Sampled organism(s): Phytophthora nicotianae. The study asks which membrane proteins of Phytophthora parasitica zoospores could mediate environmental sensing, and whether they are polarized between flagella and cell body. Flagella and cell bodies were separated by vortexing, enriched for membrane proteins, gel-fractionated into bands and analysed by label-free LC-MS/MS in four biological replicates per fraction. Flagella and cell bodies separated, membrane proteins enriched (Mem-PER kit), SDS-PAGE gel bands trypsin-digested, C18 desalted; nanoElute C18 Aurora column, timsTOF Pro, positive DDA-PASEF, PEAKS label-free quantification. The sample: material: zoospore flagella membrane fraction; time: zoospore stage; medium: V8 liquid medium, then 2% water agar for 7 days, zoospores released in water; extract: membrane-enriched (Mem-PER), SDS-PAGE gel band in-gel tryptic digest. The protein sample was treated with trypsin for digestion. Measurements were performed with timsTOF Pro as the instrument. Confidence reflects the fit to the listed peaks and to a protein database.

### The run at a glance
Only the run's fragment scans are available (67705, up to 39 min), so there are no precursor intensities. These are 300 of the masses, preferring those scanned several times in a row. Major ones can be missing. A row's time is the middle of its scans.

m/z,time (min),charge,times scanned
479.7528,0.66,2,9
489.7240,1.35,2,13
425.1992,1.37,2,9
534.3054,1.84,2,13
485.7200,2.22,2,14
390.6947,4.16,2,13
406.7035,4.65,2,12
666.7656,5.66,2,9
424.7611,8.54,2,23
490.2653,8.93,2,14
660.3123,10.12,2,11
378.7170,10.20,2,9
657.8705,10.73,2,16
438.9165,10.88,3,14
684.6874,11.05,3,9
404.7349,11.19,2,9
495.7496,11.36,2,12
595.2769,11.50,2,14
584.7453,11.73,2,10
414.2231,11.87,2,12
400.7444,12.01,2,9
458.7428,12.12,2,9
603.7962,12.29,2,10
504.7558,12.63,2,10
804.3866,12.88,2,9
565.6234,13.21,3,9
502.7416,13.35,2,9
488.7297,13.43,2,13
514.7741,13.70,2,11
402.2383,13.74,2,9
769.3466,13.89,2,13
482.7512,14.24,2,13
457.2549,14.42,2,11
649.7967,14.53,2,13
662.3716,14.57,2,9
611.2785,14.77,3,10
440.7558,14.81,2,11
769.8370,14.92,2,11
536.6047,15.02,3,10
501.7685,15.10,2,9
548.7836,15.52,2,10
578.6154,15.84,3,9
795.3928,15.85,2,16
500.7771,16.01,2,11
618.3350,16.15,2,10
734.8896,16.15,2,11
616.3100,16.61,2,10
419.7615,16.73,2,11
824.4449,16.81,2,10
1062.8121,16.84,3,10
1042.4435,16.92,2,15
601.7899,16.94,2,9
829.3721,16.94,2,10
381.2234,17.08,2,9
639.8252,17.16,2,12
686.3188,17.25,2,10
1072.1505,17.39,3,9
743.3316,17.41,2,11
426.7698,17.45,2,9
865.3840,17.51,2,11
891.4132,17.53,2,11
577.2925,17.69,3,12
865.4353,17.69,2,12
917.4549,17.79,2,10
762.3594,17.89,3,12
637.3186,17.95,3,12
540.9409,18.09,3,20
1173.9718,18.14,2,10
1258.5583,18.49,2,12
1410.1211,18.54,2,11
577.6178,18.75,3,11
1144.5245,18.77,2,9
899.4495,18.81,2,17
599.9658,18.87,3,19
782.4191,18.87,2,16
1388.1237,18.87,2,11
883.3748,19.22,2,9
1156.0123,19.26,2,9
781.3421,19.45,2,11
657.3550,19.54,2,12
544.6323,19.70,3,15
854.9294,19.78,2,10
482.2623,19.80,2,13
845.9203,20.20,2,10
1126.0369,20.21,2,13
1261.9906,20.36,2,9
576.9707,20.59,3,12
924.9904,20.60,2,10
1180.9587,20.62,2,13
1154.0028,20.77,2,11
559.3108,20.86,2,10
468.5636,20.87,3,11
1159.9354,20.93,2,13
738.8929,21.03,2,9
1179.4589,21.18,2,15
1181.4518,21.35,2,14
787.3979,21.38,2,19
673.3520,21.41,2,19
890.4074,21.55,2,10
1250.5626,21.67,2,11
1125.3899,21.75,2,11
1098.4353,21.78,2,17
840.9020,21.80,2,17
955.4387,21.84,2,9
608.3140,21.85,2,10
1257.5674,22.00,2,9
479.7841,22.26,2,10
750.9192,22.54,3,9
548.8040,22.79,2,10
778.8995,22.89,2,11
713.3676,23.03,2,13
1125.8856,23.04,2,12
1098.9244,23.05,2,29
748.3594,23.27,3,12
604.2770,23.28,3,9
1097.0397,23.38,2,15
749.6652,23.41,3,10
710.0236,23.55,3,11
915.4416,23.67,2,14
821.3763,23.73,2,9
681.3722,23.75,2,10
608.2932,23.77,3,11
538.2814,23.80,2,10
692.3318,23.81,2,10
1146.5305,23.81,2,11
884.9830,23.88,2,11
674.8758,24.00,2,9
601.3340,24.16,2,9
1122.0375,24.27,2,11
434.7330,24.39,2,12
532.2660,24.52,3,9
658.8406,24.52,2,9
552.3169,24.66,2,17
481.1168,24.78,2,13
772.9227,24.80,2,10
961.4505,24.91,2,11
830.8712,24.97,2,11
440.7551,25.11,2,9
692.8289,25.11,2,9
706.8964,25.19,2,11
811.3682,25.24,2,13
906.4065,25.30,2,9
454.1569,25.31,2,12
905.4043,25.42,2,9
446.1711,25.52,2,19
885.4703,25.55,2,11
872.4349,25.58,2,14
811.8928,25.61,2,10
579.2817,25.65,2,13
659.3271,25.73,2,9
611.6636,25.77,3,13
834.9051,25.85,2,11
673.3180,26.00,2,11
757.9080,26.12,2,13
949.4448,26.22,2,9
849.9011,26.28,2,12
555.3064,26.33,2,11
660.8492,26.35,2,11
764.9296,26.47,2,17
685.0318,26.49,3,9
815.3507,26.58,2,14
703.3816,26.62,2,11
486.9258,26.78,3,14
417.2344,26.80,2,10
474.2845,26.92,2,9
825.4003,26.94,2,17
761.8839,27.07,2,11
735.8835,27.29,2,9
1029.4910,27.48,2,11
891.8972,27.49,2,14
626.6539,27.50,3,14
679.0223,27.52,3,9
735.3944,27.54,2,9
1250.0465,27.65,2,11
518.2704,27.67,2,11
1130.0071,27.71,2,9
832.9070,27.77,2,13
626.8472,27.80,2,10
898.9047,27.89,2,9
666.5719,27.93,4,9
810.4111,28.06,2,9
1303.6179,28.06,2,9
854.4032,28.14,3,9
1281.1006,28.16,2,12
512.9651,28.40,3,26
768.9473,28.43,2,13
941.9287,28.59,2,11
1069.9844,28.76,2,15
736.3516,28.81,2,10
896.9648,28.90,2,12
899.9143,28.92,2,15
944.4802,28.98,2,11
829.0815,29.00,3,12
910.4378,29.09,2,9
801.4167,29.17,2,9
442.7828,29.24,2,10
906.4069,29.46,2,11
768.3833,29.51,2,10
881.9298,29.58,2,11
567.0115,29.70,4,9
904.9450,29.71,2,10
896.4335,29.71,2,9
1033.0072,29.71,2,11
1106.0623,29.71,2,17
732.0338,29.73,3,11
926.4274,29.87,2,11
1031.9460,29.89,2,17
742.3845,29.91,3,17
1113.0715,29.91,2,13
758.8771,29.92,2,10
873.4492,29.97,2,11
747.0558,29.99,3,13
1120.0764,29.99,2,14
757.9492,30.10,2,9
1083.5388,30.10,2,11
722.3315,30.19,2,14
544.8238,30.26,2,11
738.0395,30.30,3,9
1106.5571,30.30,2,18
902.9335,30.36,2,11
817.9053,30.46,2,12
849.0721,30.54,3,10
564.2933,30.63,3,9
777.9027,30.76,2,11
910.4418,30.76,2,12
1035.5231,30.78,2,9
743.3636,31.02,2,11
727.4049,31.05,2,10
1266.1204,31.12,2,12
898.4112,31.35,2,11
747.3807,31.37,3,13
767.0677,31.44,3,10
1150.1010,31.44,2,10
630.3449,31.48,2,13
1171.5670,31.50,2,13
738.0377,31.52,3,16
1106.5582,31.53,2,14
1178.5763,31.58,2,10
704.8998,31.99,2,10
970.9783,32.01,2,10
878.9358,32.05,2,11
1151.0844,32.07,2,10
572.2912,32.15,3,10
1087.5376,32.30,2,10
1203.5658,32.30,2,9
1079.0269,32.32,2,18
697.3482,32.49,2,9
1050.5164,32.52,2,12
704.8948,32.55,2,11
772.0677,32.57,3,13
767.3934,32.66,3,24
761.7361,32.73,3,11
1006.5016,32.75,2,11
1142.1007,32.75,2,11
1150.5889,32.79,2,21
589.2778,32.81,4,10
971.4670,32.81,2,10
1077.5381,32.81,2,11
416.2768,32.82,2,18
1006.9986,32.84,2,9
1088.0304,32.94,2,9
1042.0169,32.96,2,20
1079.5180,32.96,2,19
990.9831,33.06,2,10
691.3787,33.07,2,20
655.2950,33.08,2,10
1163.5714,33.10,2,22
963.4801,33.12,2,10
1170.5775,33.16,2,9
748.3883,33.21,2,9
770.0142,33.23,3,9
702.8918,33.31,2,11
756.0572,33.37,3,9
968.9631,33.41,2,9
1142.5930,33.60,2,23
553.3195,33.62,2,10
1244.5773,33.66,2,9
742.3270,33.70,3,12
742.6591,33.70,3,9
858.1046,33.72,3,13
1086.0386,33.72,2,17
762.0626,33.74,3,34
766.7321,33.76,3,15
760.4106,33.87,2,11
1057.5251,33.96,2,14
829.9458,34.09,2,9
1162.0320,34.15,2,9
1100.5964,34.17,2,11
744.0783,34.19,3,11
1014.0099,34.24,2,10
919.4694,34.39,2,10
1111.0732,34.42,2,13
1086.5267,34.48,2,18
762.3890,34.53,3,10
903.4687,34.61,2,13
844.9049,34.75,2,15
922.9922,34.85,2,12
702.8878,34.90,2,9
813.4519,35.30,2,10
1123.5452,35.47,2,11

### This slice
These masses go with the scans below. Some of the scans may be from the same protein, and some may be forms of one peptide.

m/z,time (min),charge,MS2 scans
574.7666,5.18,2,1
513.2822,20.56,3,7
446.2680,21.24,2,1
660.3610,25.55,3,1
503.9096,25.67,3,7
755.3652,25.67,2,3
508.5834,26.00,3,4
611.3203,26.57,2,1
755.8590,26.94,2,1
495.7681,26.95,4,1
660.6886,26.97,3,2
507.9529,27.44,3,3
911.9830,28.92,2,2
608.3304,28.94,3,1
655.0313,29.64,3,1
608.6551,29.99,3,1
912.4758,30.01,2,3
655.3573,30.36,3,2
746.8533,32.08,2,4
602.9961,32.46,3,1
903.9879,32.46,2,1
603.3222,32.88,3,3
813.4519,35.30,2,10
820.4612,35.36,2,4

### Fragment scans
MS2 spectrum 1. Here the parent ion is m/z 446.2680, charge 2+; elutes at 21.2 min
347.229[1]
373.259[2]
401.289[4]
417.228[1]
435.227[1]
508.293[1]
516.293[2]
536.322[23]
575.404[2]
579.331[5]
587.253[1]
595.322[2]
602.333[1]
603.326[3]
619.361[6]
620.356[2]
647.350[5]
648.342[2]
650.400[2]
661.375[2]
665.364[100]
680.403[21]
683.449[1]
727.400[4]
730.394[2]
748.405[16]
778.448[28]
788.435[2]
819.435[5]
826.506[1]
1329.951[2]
Fragment matches: 373.259 y3; 536.322 y4; 665.364 y5; 778.448 y6; 647.350 y5-H2O; 648.342 y5-NH3
Likeliest peptide: LIEYVVR (confidence 98%)
Protein: Serine/threonine-protein phosphatase 6 regulatory subunit 3-B (AM587_10016516, A0A0W8CB94)

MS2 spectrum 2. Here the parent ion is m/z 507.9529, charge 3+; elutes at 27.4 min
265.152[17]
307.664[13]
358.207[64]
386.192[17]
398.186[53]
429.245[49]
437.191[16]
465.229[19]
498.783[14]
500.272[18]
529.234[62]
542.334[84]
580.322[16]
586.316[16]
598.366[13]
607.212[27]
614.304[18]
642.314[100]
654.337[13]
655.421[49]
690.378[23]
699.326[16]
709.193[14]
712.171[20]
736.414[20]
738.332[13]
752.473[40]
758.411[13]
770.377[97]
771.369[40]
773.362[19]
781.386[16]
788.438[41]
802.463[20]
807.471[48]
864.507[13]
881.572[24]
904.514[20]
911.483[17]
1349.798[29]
Fragment matches: 358.207 y4; 429.245 y5; 542.334 y6; 655.421 y7; 752.473 y8; 398.186 b3; 529.234 b4; 642.314 b5; 770.377 b6; 465.229 b4-CH4SO
Likeliest peptide: M[Oxidation]LHMIQPLLAPGGK (confidence 90%); or MLHM[Oxidation]IQPLLAPGGK (confidence 10%)
The peaks do not settle the modification site.
Protein: Isoamyl acetate-hydrolyzing esterase 1 (AM587_10006427, W2MNL8)

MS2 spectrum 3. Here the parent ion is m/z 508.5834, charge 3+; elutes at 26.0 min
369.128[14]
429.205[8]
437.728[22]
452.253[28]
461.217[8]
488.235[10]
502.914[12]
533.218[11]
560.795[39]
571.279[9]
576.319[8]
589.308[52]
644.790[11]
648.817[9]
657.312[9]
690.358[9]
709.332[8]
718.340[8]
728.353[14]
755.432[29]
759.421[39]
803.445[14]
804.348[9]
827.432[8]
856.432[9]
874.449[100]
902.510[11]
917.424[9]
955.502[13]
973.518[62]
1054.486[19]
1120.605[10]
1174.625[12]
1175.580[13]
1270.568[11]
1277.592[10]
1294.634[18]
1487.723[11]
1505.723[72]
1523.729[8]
Fragment matches: 452.253 y4; 589.308 y5; 759.421 y7; 874.449 y8; 437.728 y8 2+; 973.518 y9; 560.795 y10 2+; 1294.634 y11; 856.432 y8-H2O; 955.502 y9-H2O; 533.218 b4-H2O; 804.348 b7-H2O; 917.424 b8-H2O; 1054.486 b9-H2O; 502.914 prec-NH3 3+
Likeliest peptide: QTC[Propionamide]FVDGLHFSAK (confidence 90%)
Protein: Isoamyl acetate-hydrolyzing esterase 1 (AM587_10006427, W2MNL8)

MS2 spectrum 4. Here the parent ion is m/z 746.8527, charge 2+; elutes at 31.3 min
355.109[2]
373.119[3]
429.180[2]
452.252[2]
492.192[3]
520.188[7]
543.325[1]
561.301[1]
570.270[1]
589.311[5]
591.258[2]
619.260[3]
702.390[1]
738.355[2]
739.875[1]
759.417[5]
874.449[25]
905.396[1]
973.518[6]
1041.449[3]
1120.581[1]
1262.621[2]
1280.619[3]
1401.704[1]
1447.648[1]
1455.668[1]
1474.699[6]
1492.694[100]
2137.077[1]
Relative to scan 3, this peptide measures about 31.04 Da lighter. Shared peaks include scan 3's y4, y5, y7, y8 and y9.
Fragment matches: 452.252 y4; 589.311 y5; 702.390 y6; 759.417 y7; 874.449 y8; 973.518 y9; 1120.581 y10; 1280.619 y11; 373.119 b3; 520.188 b4; 619.260 b5; 1041.449 b9; 355.109 b3-H2O; 492.192 a4; 591.258 a5; 1492.694 prec
Likeliest peptide: [Gln->pyro-Glu]-QTC[Carbamidomethyl]FVDGLHFSAK (confidence 99%)
Protein: Isoamyl acetate-hydrolyzing esterase 1 (AM587_10006427, W2MNL8)

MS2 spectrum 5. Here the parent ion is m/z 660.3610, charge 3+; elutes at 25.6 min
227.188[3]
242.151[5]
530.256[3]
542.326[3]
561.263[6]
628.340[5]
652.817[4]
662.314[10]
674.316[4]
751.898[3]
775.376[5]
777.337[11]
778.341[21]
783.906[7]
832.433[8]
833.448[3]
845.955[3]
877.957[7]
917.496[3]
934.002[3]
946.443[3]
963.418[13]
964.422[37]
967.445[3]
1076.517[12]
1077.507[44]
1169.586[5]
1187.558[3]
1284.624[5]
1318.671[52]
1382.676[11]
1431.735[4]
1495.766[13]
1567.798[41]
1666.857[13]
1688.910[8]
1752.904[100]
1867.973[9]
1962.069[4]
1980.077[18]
Fragment matches: 1382.676 y11; 1495.766 y12; 783.906 y13 2+; 833.448 y14 2+; 1752.904 y15; 1688.910 y15-CH4SO
Likeliest peptide: LLSVAINGM[Oxidation]FDKEELKR (confidence 90%)
Protein: Isoamyl acetate-hydrolyzing esterase 1 (AM587_10006427, W2MNL8)

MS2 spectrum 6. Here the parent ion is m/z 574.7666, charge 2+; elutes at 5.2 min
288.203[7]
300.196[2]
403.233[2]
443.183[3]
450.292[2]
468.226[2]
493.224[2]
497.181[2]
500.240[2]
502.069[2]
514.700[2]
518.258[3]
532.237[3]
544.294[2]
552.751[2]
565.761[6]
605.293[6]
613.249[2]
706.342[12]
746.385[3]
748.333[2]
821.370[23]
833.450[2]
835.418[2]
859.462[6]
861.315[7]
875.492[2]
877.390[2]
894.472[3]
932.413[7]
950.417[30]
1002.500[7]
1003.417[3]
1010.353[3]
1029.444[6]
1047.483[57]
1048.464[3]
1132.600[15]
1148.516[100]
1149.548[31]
Fragment matches: 288.203 y2; 403.233 y3; 518.258 y4; 605.293 y5; 706.342 y6; 821.370 y7; 950.417 y8; 1047.483 y9; 443.183 b4; 861.315 b8; 932.413 y8-H2O; 1029.444 y9-H2O; 613.249 b6-H2O; 565.761 prec-H2O 2+; 1148.516 prec
Likeliest peptide: TPEDTSDDLR (confidence 90%)
Protein: Serine/threonine-protein phosphatase 6 regulatory subunit 3-B (AM587_10016516, A0A0W8CB94)

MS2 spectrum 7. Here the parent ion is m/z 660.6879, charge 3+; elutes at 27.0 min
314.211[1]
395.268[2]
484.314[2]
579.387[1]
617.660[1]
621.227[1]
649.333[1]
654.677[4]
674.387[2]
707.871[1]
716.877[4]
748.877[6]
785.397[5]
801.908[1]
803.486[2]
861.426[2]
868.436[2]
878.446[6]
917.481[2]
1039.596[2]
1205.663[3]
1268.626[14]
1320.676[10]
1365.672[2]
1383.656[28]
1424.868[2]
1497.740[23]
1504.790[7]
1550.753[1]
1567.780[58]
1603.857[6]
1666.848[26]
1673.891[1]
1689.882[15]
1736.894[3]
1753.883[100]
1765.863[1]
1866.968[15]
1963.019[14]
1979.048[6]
Fragment matches: 674.387 y5; 1268.626 y10; 1383.656 y11; 748.877 y12 2+; 1567.780 y13; 1666.848 y14; 1753.883 y15; 1866.968 y16; 314.211 b3; 484.314 b5; 716.877 y12-CH4SO 2+; 1550.753 y13-NH3; 1689.882 y15-CH4SO; 868.436 y15-H2O 2+; 395.268 b4-H2O; 579.387 b6-H2O
Likeliest peptide: LLSVAIN[Deamidated]GM[Oxidation]FDKEELKR (confidence 98%)
Protein: Isoamyl acetate-hydrolyzing esterase 1 (AM587_10006427, W2MNL8)

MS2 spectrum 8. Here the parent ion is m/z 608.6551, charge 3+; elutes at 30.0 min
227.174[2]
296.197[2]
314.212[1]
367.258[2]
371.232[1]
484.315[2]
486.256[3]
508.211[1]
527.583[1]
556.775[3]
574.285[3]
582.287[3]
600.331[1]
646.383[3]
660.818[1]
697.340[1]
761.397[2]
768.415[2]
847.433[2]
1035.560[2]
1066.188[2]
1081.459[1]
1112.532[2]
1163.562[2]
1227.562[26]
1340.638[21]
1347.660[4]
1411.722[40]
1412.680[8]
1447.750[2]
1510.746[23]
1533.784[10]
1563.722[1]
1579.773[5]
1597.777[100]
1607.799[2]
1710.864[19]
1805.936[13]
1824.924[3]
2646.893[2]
Compared with scan 7, the neutral mass is about 156.10 Da lighter. Shared peaks include scan 7's b3 and b5. Shifted by that mass: that scan's y10 to 1112.532 (y9 here), y11 to 1227.562 (y10 here), y14 to 1510.746 (y13 here), y15 to 1597.777 (y14 here), y16 to 1710.864 (y15 here).
Fragment matches: 646.383 y5; 761.397 y6; 1112.532 y9; 556.775 y9 2+; 1227.562 y10; 1340.638 y11; 1510.746 y13; 1597.777 y14; 1710.864 y15; 227.174 b2; 314.212 b3; 484.315 b5; 371.232 y3-H2O; 1163.562 y10-CH4SO; 697.340 y12-H2O 2+; 1533.784 y14-CH4SO; 1579.773 y14-H2O; 847.433 y15-NH3 2+; 296.197 b3-H2O
Likeliest peptide: LLSVAIN[Deamidated]GM[Oxidation]FDKEELK (confidence 99%)
Protein: Isoamyl acetate-hydrolyzing esterase 1 (AM587_10006427, W2MNL8)

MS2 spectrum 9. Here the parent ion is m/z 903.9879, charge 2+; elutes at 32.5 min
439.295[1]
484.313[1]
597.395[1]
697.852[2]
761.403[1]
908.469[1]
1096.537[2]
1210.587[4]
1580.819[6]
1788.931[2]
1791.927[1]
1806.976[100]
Compared with scan 8, this peptide measures about 16.98 Da lighter. Shared peaks include that scan's b5 and y6. Moved by the same mass: scan 8's y10 to 1210.587, y14 to 1580.819.
Fragment matches: 761.403 y6; 908.469 y7; 1096.537 y9; 1210.587 y10; 697.852 y12 2+; 1580.819 y14; 484.313 b5; 597.395 b6; 1806.976 prec
Likeliest peptide: LLSVAINGMFDKEELK (confidence 90%)
Protein: Isoamyl acetate-hydrolyzing esterase 1 (AM587_10006427, W2MNL8)

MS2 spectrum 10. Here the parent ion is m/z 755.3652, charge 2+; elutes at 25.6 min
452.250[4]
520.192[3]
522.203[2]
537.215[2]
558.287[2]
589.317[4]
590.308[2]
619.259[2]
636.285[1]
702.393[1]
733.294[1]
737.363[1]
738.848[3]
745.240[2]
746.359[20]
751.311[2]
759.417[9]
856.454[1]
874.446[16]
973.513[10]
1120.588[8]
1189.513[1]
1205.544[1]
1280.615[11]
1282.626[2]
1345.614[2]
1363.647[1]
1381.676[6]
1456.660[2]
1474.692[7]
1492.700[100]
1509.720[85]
Compared with scan 3, the neutral mass is about 14.01 Da lighter. Shared peaks include that scan's y4, y5, y7, y8 and y9. Shifted by that mass: scan 3's y11 to 1280.615.
Fragment matches: 452.250 y4; 589.317 y5; 702.393 y6; 759.417 y7; 874.446 y8; 973.513 y9; 1120.588 y10; 1280.615 y11; 1381.676 y12; 537.215 b4; 636.285 b5; 751.311 b6; 1205.544 b10; 1363.647 y12-H2O; 520.192 b4-NH3; 619.259 b5-NH3; 733.294 b6-H2O; 1345.614 b12-H2O; 746.359 prec-H2O 2+; 1509.720 prec; 522.203 C[Carbamidomethyl]FVD internal
Likeliest peptide: QTC[Carbamidomethyl]FVDGLHFSAK (confidence 99%)
Protein: Isoamyl acetate-hydrolyzing esterase 1 (AM587_10006427, W2MNL8)

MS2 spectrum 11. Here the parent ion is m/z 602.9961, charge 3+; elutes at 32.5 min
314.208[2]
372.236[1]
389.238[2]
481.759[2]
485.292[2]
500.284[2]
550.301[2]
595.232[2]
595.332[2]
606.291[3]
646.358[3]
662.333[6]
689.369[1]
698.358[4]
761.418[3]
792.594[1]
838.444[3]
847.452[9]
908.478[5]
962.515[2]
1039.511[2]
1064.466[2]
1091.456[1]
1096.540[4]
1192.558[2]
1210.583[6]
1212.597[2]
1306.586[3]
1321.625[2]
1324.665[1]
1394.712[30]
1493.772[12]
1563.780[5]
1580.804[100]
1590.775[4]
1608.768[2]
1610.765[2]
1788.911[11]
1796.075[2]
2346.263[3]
Same neutral mass as scan 9, at another charge and at about the same time. The peaks in common include that scan's y6, y7, y9, y10 and y14.
Fragment matches: 389.238 y3; 761.418 y6; 908.478 y7; 1039.511 y8; 1096.540 y9; 1210.583 y10; 662.333 y11 2+; 1394.712 y12; 1493.772 y13; 1580.804 y14; 847.452 y15 2+; 314.208 b3; 1192.558 y10-H2O; 1563.780 y14-NH3; 838.444 y15-H2O 2+
Likeliest peptide: LLSVAINGMFDKEELK (confidence 99%)
Protein: Isoamyl acetate-hydrolyzing esterase 1 (AM587_10006427, W2MNL8)

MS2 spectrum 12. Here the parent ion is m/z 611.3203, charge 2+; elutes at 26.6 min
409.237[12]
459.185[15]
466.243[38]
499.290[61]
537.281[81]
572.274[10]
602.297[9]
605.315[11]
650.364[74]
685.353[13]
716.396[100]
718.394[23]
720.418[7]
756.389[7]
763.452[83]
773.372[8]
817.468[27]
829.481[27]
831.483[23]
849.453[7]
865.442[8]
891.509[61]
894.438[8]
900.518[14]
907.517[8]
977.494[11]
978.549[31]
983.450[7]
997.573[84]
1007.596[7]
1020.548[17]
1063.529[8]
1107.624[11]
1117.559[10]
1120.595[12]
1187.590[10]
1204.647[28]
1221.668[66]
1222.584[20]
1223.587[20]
Fragment matches: 466.243 y4; 537.281 y5; 650.364 y6; 763.452 y7; 891.509 y8; 1020.548 y9; 459.185 b4; 572.274 b5; 685.353 b6; 756.389 b7
Likeliest peptide: NSEQLLAGFSR (confidence 99%)
Protein: Serine/threonine-protein phosphatase 6 regulatory subunit 3-B (AM587_10016516, A0A0W8CB94)

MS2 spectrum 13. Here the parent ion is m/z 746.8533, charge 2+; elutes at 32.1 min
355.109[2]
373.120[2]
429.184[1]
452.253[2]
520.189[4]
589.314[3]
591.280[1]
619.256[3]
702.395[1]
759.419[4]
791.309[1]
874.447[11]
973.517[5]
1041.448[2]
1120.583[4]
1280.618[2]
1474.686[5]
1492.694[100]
Same precursor as scan 4. Shared peaks include that scan's y4, y5, y6, y7, y8, y9, y10 and y11.
Fragment matches: 452.253 y4; 589.314 y5; 702.395 y6; 759.419 y7; 874.447 y8; 973.517 y9; 1120.583 y10; 1280.618 y11; 373.120 b3; 520.189 b4; 619.256 b5; 791.309 b7; 1041.448 b9; 355.109 b3-H2O; 1492.694 prec
Likeliest peptide: [Gln->pyro-Glu]-QTC[Carbamidomethyl]FVDGLHFSAK (confidence 99%)
Protein: Isoamyl acetate-hydrolyzing esterase 1 (AM587_10006427, W2MNL8)

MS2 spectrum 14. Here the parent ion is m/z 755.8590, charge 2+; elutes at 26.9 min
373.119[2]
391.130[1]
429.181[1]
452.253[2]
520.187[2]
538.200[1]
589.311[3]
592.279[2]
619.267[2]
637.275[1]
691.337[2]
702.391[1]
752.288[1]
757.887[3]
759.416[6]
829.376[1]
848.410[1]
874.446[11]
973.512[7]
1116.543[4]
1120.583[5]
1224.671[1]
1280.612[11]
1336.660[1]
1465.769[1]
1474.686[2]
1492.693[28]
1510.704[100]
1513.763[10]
Compared with scan 10, the neutral mass is about 0.99 Da heavier. The peaks in common include scan 10's y4, y5, y6, y7, y8, y9, y10 and y11. Moved by the same mass: that scan's b4 to 538.200, b5 to 637.275, b6 to 752.288.
Fragment matches: 452.253 y4; 589.311 y5; 702.391 y6; 759.416 y7; 874.446 y8; 973.512 y9; 1120.583 y10; 1280.612 y11; 691.337 y12 2+; 391.130 b3; 538.200 b4; 637.275 b5; 752.288 b6; 373.119 b3-H2O; 520.187 b4-H2O; 1510.704 prec
Likeliest peptide: Q[Deamidated]TC[Carbamidomethyl]FVDGLHFSAK (confidence 99%)
Protein: Isoamyl acetate-hydrolyzing esterase 1 (AM587_10006427, W2MNL8)

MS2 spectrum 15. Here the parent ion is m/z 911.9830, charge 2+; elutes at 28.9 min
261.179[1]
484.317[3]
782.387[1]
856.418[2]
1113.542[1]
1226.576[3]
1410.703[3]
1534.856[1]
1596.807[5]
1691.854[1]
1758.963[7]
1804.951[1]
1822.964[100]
Against scan 8, the neutral mass is about 0.99 Da lighter. Recurring here: scan 8's b5. Shifted by that mass: scan 8's y10 to 1226.576, y14 to 1596.807.
Fragment matches: 1226.576 y10; 1410.703 y12; 1596.807 y14; 484.317 b5; 782.387 b14 2+; 1822.964 prec
Likeliest peptide: LLSVAINGM[Oxidation]FDKEELK (confidence 90%)
Protein: Isoamyl acetate-hydrolyzing esterase 1 (AM587_10006427, W2MNL8)

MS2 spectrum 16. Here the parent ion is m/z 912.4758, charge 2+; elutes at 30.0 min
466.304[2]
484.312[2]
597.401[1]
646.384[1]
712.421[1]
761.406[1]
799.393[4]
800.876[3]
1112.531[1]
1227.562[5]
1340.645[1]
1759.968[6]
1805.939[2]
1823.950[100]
Same neutral mass as scan 8, at another charge and at about the same time. The peaks in common include that scan's b5, y5, y6, y9, y10 and y11.
Fragment matches: 646.384 y5; 761.406 y6; 1112.531 y9; 1227.562 y10; 1340.645 y11; 799.393 y14 2+; 484.312 b5; 597.401 b6; 712.421 b7; 466.304 b5-H2O; 1823.950 prec
Likeliest peptide: LLSVAIN[Deamidated]GM[Oxidation]FDKEELK (confidence 90%)
Protein: Isoamyl acetate-hydrolyzing esterase 1 (AM587_10006427, W2MNL8)

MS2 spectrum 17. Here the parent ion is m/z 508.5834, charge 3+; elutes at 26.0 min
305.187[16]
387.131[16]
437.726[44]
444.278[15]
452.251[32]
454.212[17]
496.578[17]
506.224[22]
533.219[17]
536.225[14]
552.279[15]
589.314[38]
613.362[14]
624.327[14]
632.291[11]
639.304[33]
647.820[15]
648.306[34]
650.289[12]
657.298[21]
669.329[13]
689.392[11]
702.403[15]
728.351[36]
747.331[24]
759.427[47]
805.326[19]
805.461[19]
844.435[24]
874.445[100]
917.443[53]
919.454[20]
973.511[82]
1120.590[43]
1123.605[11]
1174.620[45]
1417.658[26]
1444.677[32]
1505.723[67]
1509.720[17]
Same precursor as scan 3 and at about the same time. The peaks in common include that scan's y4, y5, y7, y8, y8 2+ and y9.
Fragment matches: 305.187 y3; 452.251 y4; 589.314 y5; 702.403 y6; 759.427 y7; 874.445 y8; 437.726 y8 2+; 973.511 y9; 1120.590 y10; 647.820 y11 2+; 650.289 b5; 552.279 y10-NH3 2+; 639.304 y11-NH3 2+; 387.131 b3-NH3; 533.219 b4-H2O; 632.291 b5-H2O; 747.331 b6-H2O; 805.326 b7-NH3
Likeliest peptide: QTC[Propionamide]FVDGLHFSAK (confidence 90%)
Protein: Isoamyl acetate-hydrolyzing esterase 1 (AM587_10006427, W2MNL8)

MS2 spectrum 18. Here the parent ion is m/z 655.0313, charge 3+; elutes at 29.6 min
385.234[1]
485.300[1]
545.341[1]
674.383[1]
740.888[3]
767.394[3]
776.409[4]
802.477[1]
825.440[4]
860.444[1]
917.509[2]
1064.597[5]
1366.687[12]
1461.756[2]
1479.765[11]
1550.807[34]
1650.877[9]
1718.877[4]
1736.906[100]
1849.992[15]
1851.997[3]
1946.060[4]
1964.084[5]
Compared with scan 5, the neutral mass is about 15.99 Da lighter. Moved by the same mass, divided by the ion's charge: that scan's y11 to 1366.687, y12 to 1479.765, y14 2+ to 825.440, y15 to 1736.906.
Fragment matches: 545.341 y4; 674.383 y5; 802.477 y6; 917.509 y7; 1366.687 y11; 1479.765 y12; 1550.807 y13; 825.440 y14 2+; 1736.906 y15; 1849.992 y16; 1461.756 y12-H2O; 767.394 y13-NH3 2+; 860.444 y15-NH3 2+
Likeliest peptide: LLSVAINGMFDKEELKR (confidence 99%)
Protein: Isoamyl acetate-hydrolyzing esterase 1 (AM587_10006427, W2MNL8)

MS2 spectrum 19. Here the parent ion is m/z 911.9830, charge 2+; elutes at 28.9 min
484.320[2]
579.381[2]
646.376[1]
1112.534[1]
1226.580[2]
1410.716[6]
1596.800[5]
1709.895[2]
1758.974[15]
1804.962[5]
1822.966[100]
The same precursor as scan 15 and at about the same time. Shared peaks include scan 15's b5, y10, y12 and y14.
Fragment matches: 646.376 y5; 1112.534 y9; 1226.580 y10; 1410.716 y12; 1596.800 y14; 1709.895 y15; 484.320 b5; 579.381 b6-H2O; 1822.966 prec
Likeliest peptide: LLSVAINGM[Oxidation]FDKEELK (confidence 90%)
Protein: Isoamyl acetate-hydrolyzing esterase 1 (AM587_10006427, W2MNL8)

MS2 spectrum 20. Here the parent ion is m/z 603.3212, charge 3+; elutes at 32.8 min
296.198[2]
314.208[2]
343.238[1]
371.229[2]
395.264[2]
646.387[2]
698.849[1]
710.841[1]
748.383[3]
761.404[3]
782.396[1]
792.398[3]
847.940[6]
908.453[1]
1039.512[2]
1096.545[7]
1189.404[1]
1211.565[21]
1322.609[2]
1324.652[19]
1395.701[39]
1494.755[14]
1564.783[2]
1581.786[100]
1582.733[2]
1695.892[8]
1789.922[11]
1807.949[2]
Relative to scan 11, the neutral mass is about 0.98 Da heavier. The peaks in common include scan 11's b3, y6, y8 and y9. Moved by the same mass, divided by the ion's charge: scan 11's y10 to 1211.565, y12 to 1395.701, y13 to 1494.755, y14 to 1581.786, y15 2+ to 847.940.
Fragment matches: 646.387 y5; 761.404 y6; 1039.512 y8; 1096.545 y9; 1211.565 y10; 1324.652 y11; 1395.701 y12; 1494.755 y13; 1581.786 y14; 847.940 y15 2+; 314.208 b3; 371.229 y3-H2O; 782.396 y14-H2O 2+; 296.198 b3-H2O; 395.264 b4-H2O; 1807.949 prec
Likeliest peptide: LLSVAIN[Deamidated]GMFDKEELK (confidence 99%)
Protein: Isoamyl acetate-hydrolyzing esterase 1 (AM587_10006427, W2MNL8)

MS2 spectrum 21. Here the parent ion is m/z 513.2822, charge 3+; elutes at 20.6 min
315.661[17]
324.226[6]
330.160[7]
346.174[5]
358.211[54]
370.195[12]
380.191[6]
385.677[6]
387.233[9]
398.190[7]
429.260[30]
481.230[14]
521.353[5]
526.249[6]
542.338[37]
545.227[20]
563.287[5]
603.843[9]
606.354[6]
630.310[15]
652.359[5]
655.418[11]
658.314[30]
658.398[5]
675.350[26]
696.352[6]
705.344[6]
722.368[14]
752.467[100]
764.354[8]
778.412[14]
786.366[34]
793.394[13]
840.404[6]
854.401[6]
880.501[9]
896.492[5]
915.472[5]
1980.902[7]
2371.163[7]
Relative to scan 2, the neutral mass is about 15.99 Da heavier. The peaks in common include that scan's b3, y4, y6, y7 and y8. Moved by the same mass: that scan's b4 to 545.227, b5 to 658.314, b6 to 786.366.
Fragment matches: 358.211 y4; 542.338 y6; 655.418 y7; 752.467 y8; 398.190 b3; 545.227 b4; 658.314 b5; 786.366 b6; 696.352 b13 2+; 481.230 b4-CH4SO; 722.368 b6-CH4SO; 370.195 a3; 630.310 a5; 526.249 HM[Oxidation]IQ internal
Likeliest peptide: M[Oxidation]LHM[Oxidation]IQPLLAPGGK (confidence 99%)
Protein: Isoamyl acetate-hydrolyzing esterase 1 (AM587_10006427, W2MNL8)

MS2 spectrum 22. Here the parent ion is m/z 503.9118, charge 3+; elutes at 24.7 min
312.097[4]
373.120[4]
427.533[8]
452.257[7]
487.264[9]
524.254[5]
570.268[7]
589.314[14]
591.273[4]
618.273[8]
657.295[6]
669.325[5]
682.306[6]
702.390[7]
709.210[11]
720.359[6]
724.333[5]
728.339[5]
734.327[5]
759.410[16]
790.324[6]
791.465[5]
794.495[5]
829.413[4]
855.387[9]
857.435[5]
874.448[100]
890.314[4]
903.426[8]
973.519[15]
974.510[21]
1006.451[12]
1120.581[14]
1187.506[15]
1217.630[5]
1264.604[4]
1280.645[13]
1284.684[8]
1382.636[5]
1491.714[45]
The same neutral mass as scan 10, at another charge. Shared peaks include scan 10's y4, y5, y6, y7, y8, y9 and y10.
Fragment matches: 452.257 y4; 589.314 y5; 702.390 y6; 759.410 y7; 874.448 y8; 973.519 y9; 487.264 y9 2+; 1120.581 y10; 682.306 b12 2+; 857.435 y8-NH3; 373.120 b3-NH3; 618.273 b5-H2O; 790.324 b7-H2O; 903.426 b8-H2O
Likeliest peptide: QTC[Carbamidomethyl]FVDGLHFSAK (confidence 99%)
Protein: Isoamyl acetate-hydrolyzing esterase 1 (AM587_10006427, W2MNL8)

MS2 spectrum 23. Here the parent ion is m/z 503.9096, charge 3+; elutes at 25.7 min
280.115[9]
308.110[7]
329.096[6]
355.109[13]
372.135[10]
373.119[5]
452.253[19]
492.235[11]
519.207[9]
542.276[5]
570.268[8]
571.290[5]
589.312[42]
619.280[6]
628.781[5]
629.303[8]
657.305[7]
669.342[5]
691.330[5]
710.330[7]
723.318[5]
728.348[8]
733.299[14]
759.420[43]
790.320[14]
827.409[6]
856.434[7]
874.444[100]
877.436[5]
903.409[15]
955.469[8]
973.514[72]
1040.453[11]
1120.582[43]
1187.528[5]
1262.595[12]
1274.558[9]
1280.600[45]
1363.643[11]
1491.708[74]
The same precursor as scan 22. The peaks in common include that scan's y4, y5, y7, y8, y9 and y10.
Fragment matches: 452.253 y4; 589.312 y5; 759.420 y7; 874.444 y8; 973.514 y9; 1120.582 y10; 1280.600 y11; 691.330 y12 2+; 856.434 y8-H2O; 1262.595 y11-H2O; 1363.643 y12-H2O; 372.135 b3-H2O; 373.119 b3-NH3; 519.207 b4-H2O; 733.299 b6-H2O; 790.320 b7-H2O; 903.409 b8-H2O; 1187.528 b10-H2O; 1274.558 b11-H2O; 280.115 C[Carbamidomethyl]F-CO internal; 308.110 C[Carbamidomethyl]F internal
Likeliest peptide: QTC[Carbamidomethyl]FVDGLHFSAK (confidence 99%)
Protein: Isoamyl acetate-hydrolyzing esterase 1 (AM587_10006427, W2MNL8)

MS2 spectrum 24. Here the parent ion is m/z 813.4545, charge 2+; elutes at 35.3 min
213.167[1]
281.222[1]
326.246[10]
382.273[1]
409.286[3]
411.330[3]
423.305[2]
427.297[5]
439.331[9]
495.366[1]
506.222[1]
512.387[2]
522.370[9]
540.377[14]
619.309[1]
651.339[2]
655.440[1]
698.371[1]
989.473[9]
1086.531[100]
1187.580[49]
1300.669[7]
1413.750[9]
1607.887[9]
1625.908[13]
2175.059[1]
Fragment matches: 506.222 y4; 619.309 y5; 989.473 y8; 1086.531 y9; 1187.580 y10; 1300.669 y11; 1413.750 y12; 326.246 b3; 439.331 b4; 540.377 b5; 698.371 y12-H2O 2+; 522.370 b5-H2O; 512.387 a5; 1625.908 prec
Likeliest peptide: VLLITPPC[Carbamidomethyl]IIDSER (confidence 99%)
Protein: Isoamyl acetate-hydrolyzing esterase 1 (AM587_10006427, W2MNL8)

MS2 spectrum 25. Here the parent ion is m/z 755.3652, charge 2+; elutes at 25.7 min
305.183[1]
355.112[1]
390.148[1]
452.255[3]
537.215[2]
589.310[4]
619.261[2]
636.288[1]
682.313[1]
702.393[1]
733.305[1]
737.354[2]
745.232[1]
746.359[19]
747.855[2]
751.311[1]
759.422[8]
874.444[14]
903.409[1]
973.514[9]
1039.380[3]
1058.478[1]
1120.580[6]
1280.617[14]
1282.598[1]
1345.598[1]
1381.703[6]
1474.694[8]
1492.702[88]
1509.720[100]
Same precursor as scan 10 and at about the same time. Recurring here: scan 10's y4, y5, y6, y7, y8, y9, y10 and y11.
Fragment matches: 305.183 y3; 452.255 y4; 589.310 y5; 702.393 y6; 759.422 y7; 874.444 y8; 973.514 y9; 1120.580 y10; 1280.617 y11; 390.148 b3; 537.215 b4; 636.288 b5; 751.311 b6; 1058.478 b9; 682.313 b12 2+; 619.261 b5-NH3; 733.305 b6-H2O; 903.409 b8-H2O; 1345.598 b12-H2O; 746.359 prec-H2O 2+; 1509.720 prec
Likeliest peptide: QTC[Carbamidomethyl]FVDGLHFSAK (confidence 99%)
Protein: Isoamyl acetate-hydrolyzing esterase 1 (AM587_10006427, W2MNL8)

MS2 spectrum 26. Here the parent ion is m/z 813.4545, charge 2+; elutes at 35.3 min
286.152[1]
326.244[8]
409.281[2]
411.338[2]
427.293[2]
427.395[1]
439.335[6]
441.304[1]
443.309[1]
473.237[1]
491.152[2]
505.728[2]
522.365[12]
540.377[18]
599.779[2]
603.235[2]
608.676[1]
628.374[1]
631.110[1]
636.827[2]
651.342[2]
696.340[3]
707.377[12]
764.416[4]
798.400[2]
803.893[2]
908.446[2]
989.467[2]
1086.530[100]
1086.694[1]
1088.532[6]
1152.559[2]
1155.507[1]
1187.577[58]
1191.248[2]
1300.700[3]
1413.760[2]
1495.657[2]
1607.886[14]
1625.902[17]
Same precursor as scan 24 and at about the same time. Shared peaks include that scan's b3, b4, b5, y8, y9, y10 and y12.
Fragment matches: 989.467 y8; 1086.530 y9; 1187.577 y10; 1413.760 y12; 707.377 y12 2+; 326.244 b3; 439.335 b4; 540.377 b5; 286.152 y2-H2O; 522.365 b5-H2O; 411.338 a4; 1625.902 prec; 696.340 PPC[Carbamidomethyl]IID internal
Likeliest peptide: VLLITPPC[Carbamidomethyl]IIDSER (confidence 90%)
Protein: Isoamyl acetate-hydrolyzing esterase 1 (AM587_10006427, W2MNL8)

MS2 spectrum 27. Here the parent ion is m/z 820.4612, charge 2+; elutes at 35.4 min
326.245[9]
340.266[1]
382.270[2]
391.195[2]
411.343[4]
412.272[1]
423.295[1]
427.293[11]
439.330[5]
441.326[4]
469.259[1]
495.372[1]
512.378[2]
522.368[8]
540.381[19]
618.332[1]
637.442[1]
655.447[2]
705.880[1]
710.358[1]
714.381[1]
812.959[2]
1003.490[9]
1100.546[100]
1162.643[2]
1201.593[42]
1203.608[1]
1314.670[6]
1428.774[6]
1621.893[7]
Fragment matches: 391.195 y3; 1003.490 y8; 1100.546 y9; 1201.593 y10; 1314.670 y11; 714.381 y12 2+; 326.245 b3; 439.330 b4; 540.381 b5; 522.368 b5-H2O; 710.358 PPC[Propionamide]IID internal
Likeliest peptide: VLLITPPC[Propionamide]IIDSER (confidence 35%)
Protein: Isoamyl acetate-hydrolyzing esterase 1 (AM587_10006427, W2MNL8), if the peptide is right

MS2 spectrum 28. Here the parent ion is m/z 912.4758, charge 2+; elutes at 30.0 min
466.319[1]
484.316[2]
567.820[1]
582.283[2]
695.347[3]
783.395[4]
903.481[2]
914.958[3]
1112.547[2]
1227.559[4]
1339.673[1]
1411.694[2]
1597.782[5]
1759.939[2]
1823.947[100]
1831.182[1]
Same precursor as scan 16 and at about the same time. Recurring here: that scan's b5, y9 and y10.
Fragment matches: 1112.547 y9; 1227.559 y10; 1411.694 y12; 1597.782 y14; 484.316 b5; 903.481 prec-H2O 2+; 1823.947 prec
Likeliest peptide: LLSVAIN[Deamidated]GM[Oxidation]FDKEELK (confidence 85%)
Protein: Isoamyl acetate-hydrolyzing esterase 1 (AM587_10006427, W2MNL8)

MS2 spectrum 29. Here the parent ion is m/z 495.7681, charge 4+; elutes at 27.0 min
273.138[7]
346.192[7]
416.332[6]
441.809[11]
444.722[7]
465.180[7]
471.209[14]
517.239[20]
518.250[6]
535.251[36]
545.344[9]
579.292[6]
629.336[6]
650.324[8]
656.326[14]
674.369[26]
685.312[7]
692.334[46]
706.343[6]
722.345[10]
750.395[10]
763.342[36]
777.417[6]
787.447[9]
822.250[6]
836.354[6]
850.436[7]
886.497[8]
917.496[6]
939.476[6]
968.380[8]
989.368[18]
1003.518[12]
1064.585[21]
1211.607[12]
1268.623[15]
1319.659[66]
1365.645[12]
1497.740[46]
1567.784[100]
Against scan 18, the neutral mass is about 16.97 Da heavier. The peaks in common include that scan's y4 and y7. Moved by the same mass: that scan's y13 to 1567.784.
Fragment matches: 545.344 y4; 917.496 y7; 1064.585 y8; 1211.607 y9; 1268.623 y10; 692.334 y11 2+; 1567.784 y13; 1319.659 y11-CH4SO; 1365.645 y11-H2O
Likeliest peptide: LLSVAIN[Deamidated]GM[Oxidation]FDKEELKR (confidence 85%)
Protein: Isoamyl acetate-hydrolyzing esterase 1 (AM587_10006427, W2MNL8)

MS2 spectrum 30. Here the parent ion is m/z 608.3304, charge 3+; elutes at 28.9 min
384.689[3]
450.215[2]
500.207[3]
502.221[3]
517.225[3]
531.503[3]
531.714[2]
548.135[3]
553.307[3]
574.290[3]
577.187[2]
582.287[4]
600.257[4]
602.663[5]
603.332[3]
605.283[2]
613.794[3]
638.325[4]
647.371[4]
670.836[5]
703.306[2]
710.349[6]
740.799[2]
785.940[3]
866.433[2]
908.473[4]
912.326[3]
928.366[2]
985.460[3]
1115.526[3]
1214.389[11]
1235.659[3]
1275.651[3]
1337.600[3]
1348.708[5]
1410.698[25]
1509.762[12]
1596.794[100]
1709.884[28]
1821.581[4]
The same neutral mass as scan 19, in a different charge state and at about the same time. The peaks in common include that scan's y12, y14 and y15.
Fragment matches: 908.473 y7; 613.794 y10 2+; 1410.698 y12; 1509.762 y13; 1596.794 y14; 1709.884 y15; 605.283 y10-NH3 2+
Likeliest peptide: LLSVAINGM[Oxidation]FDKEELK (confidence 90%)
Protein: Isoamyl acetate-hydrolyzing esterase 1 (AM587_10006427, W2MNL8)

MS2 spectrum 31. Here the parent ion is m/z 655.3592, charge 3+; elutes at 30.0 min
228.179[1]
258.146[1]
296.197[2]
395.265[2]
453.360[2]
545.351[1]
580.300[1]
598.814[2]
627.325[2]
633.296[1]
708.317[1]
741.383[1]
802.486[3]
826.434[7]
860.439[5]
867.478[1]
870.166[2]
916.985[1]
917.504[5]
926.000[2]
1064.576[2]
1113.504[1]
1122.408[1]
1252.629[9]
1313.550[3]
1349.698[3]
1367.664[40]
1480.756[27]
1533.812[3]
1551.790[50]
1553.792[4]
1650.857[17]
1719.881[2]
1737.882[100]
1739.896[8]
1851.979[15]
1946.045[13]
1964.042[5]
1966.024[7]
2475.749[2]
Relative to scan 18, this peptide measures about 0.98 Da heavier. The peaks in common include that scan's y4, y6 and y7. Shifted by that mass: scan 18's y11 to 1367.664, y12 to 1480.756, y13 to 1551.790, y15 to 1737.882.
Fragment matches: 545.351 y4; 802.486 y6; 917.504 y7; 1064.576 y8; 1252.629 y10; 1367.664 y11; 1480.756 y12; 1551.790 y13; 1650.857 y14; 1737.882 y15; 926.000 y16 2+; 1719.881 y15-H2O; 860.439 y15-H2O 2+; 916.985 y16-H2O 2+; 296.197 b3-H2O; 395.265 b4-H2O; 258.146 KE internal
Likeliest peptide: LLSVAIN[Deamidated]GMFDKEELKR (confidence 90%)
Protein: Isoamyl acetate-hydrolyzing esterase 1 (AM587_10006427, W2MNL8)

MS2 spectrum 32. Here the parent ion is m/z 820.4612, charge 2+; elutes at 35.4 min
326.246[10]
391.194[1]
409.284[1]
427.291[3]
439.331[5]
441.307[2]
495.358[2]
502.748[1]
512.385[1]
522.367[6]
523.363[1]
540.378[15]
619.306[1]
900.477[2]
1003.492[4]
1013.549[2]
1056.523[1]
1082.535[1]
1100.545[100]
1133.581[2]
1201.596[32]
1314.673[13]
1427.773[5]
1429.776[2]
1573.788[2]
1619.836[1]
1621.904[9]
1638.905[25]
Against scan 24, the neutral mass is about 14.01 Da heavier. The peaks in common include that scan's b3, b4, b5 and y5. Moved by the same mass: that scan's y8 to 1003.492, y9 to 1100.545, y10 to 1201.596, y11 to 1314.673, y12 to 1427.773.
Fragment matches: 391.194 y3; 619.306 y5; 1003.492 y8; 1100.545 y9; 1201.596 y10; 1314.673 y11; 1427.773 y12; 326.246 b3; 439.331 b4; 540.378 b5; 1082.535 y9-H2O; 522.367 b5-H2O; 512.385 a5; 441.307 LLIT internal
Likeliest peptide: VLLITPPC[Propionamide]IIDSER (confidence 70%)
Protein: Isoamyl acetate-hydrolyzing esterase 1 (AM587_10006427, W2MNL8), if the peptide is right

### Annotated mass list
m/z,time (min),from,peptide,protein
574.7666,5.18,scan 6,TPEDTSDDLR,Serine/threonine-protein phosphatase 6 regulatory subunit 3-B (A0A0W8CB94)
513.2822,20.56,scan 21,M[Oxidation]LHM[Oxidation]IQPLLAPGGK,Isoamyl acetate-hydrolyzing esterase 1 (W2MNL8)
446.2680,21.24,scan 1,LIEYVVR,Serine/threonine-protein phosphatase 6 regulatory subunit 3-B (A0A0W8CB94)
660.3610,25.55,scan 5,LLSVAINGM[Oxidation]FDKEELKR,Isoamyl acetate-hydrolyzing esterase 1 (W2MNL8)
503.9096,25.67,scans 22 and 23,QTC[Carbamidomethyl]FVDGLHFSAK,Isoamyl acetate-hydrolyzing esterase 1 (W2MNL8)
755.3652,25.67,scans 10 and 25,QTC[Carbamidomethyl]FVDGLHFSAK,Isoamyl acetate-hydrolyzing esterase 1 (W2MNL8)
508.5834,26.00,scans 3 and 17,QTC[Propionamide]FVDGLHFSAK,Isoamyl acetate-hydrolyzing esterase 1 (W2MNL8)
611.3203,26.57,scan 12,NSEQLLAGFSR,Serine/threonine-protein phosphatase 6 regulatory subunit 3-B (A0A0W8CB94)
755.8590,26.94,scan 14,Q[Deamidated]TC[Carbamidomethyl]FVDGLHFSAK,Isoamyl acetate-hydrolyzing esterase 1 (W2MNL8)
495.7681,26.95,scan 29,LLSVAIN[Deamidated]GM[Oxidation]FDKEELKR,Isoamyl acetate-hydrolyzing esterase 1 (W2MNL8)
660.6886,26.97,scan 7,LLSVAIN[Deamidated]GM[Oxidation]FDKEELKR,Isoamyl acetate-hydrolyzing esterase 1 (W2MNL8)
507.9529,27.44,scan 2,M[Oxidation]LHMIQPLLAPGGK (site uncertain),Isoamyl acetate-hydrolyzing esterase 1 (W2MNL8)
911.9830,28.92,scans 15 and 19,LLSVAINGM[Oxidation]FDKEELK,Isoamyl acetate-hydrolyzing esterase 1 (W2MNL8)
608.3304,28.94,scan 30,LLSVAINGM[Oxidation]FDKEELK,Isoamyl acetate-hydrolyzing esterase 1 (W2MNL8)
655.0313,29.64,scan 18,LLSVAINGMFDKEELKR,Isoamyl acetate-hydrolyzing esterase 1 (W2MNL8)
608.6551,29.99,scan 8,LLSVAIN[Deamidated]GM[Oxidation]FDKEELK,Isoamyl acetate-hydrolyzing esterase 1 (W2MNL8)
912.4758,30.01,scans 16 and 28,LLSVAIN[Deamidated]GM[Oxidation]FDKEELK,Isoamyl acetate-hydrolyzing esterase 1 (W2MNL8)
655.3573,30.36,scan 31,LLSVAIN[Deamidated]GMFDKEELKR,Isoamyl acetate-hydrolyzing esterase 1 (W2MNL8)
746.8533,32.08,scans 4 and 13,[Gln->pyro-Glu]-QTC[Carbamidomethyl]FVDGLHFSAK,Isoamyl acetate-hydrolyzing esterase 1 (W2MNL8)
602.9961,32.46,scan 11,LLSVAINGMFDKEELK,Isoamyl acetate-hydrolyzing esterase 1 (W2MNL8)
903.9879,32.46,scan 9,LLSVAINGMFDKEELK,Isoamyl acetate-hydrolyzing esterase 1 (W2MNL8)
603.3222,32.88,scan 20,LLSVAIN[Deamidated]GMFDKEELK,Isoamyl acetate-hydrolyzing esterase 1 (W2MNL8)
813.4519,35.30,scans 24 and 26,VLLITPPC[Carbamidomethyl]IIDSER,Isoamyl acetate-hydrolyzing esterase 1 (W2MNL8)
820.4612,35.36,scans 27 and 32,VLLITPPC[Propionamide]IIDSER (uncertain),"Isoamyl acetate-hydrolyzing esterase 1 (W2MNL8), if the peptide is right"

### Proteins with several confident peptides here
- Scans 1, 6 and 12: 3 peptides of Serine/threonine-protein phosphatase 6 regulatory subunit 3-B (AM587_10016516, A0A0W8CB94). These scans cover residues 71-87 and 162-172 of its 762 residues.
- Scans 2, 3, 4, 5, 7, 8, 9, 10, 11, 13, 14, 15, 16, 17, 18, 19, 20, 21, 22, 23, 24, 25, 26, 28, 29, 30 and 31: 5 peptides of Isoamyl acetate-hydrolyzing esterase 1 (AM587_10006427, W2MNL8). These scans cover residues 112-139, 184-196 and 204-220 of its 244 residues. Scans 27 and 32 may belong here too.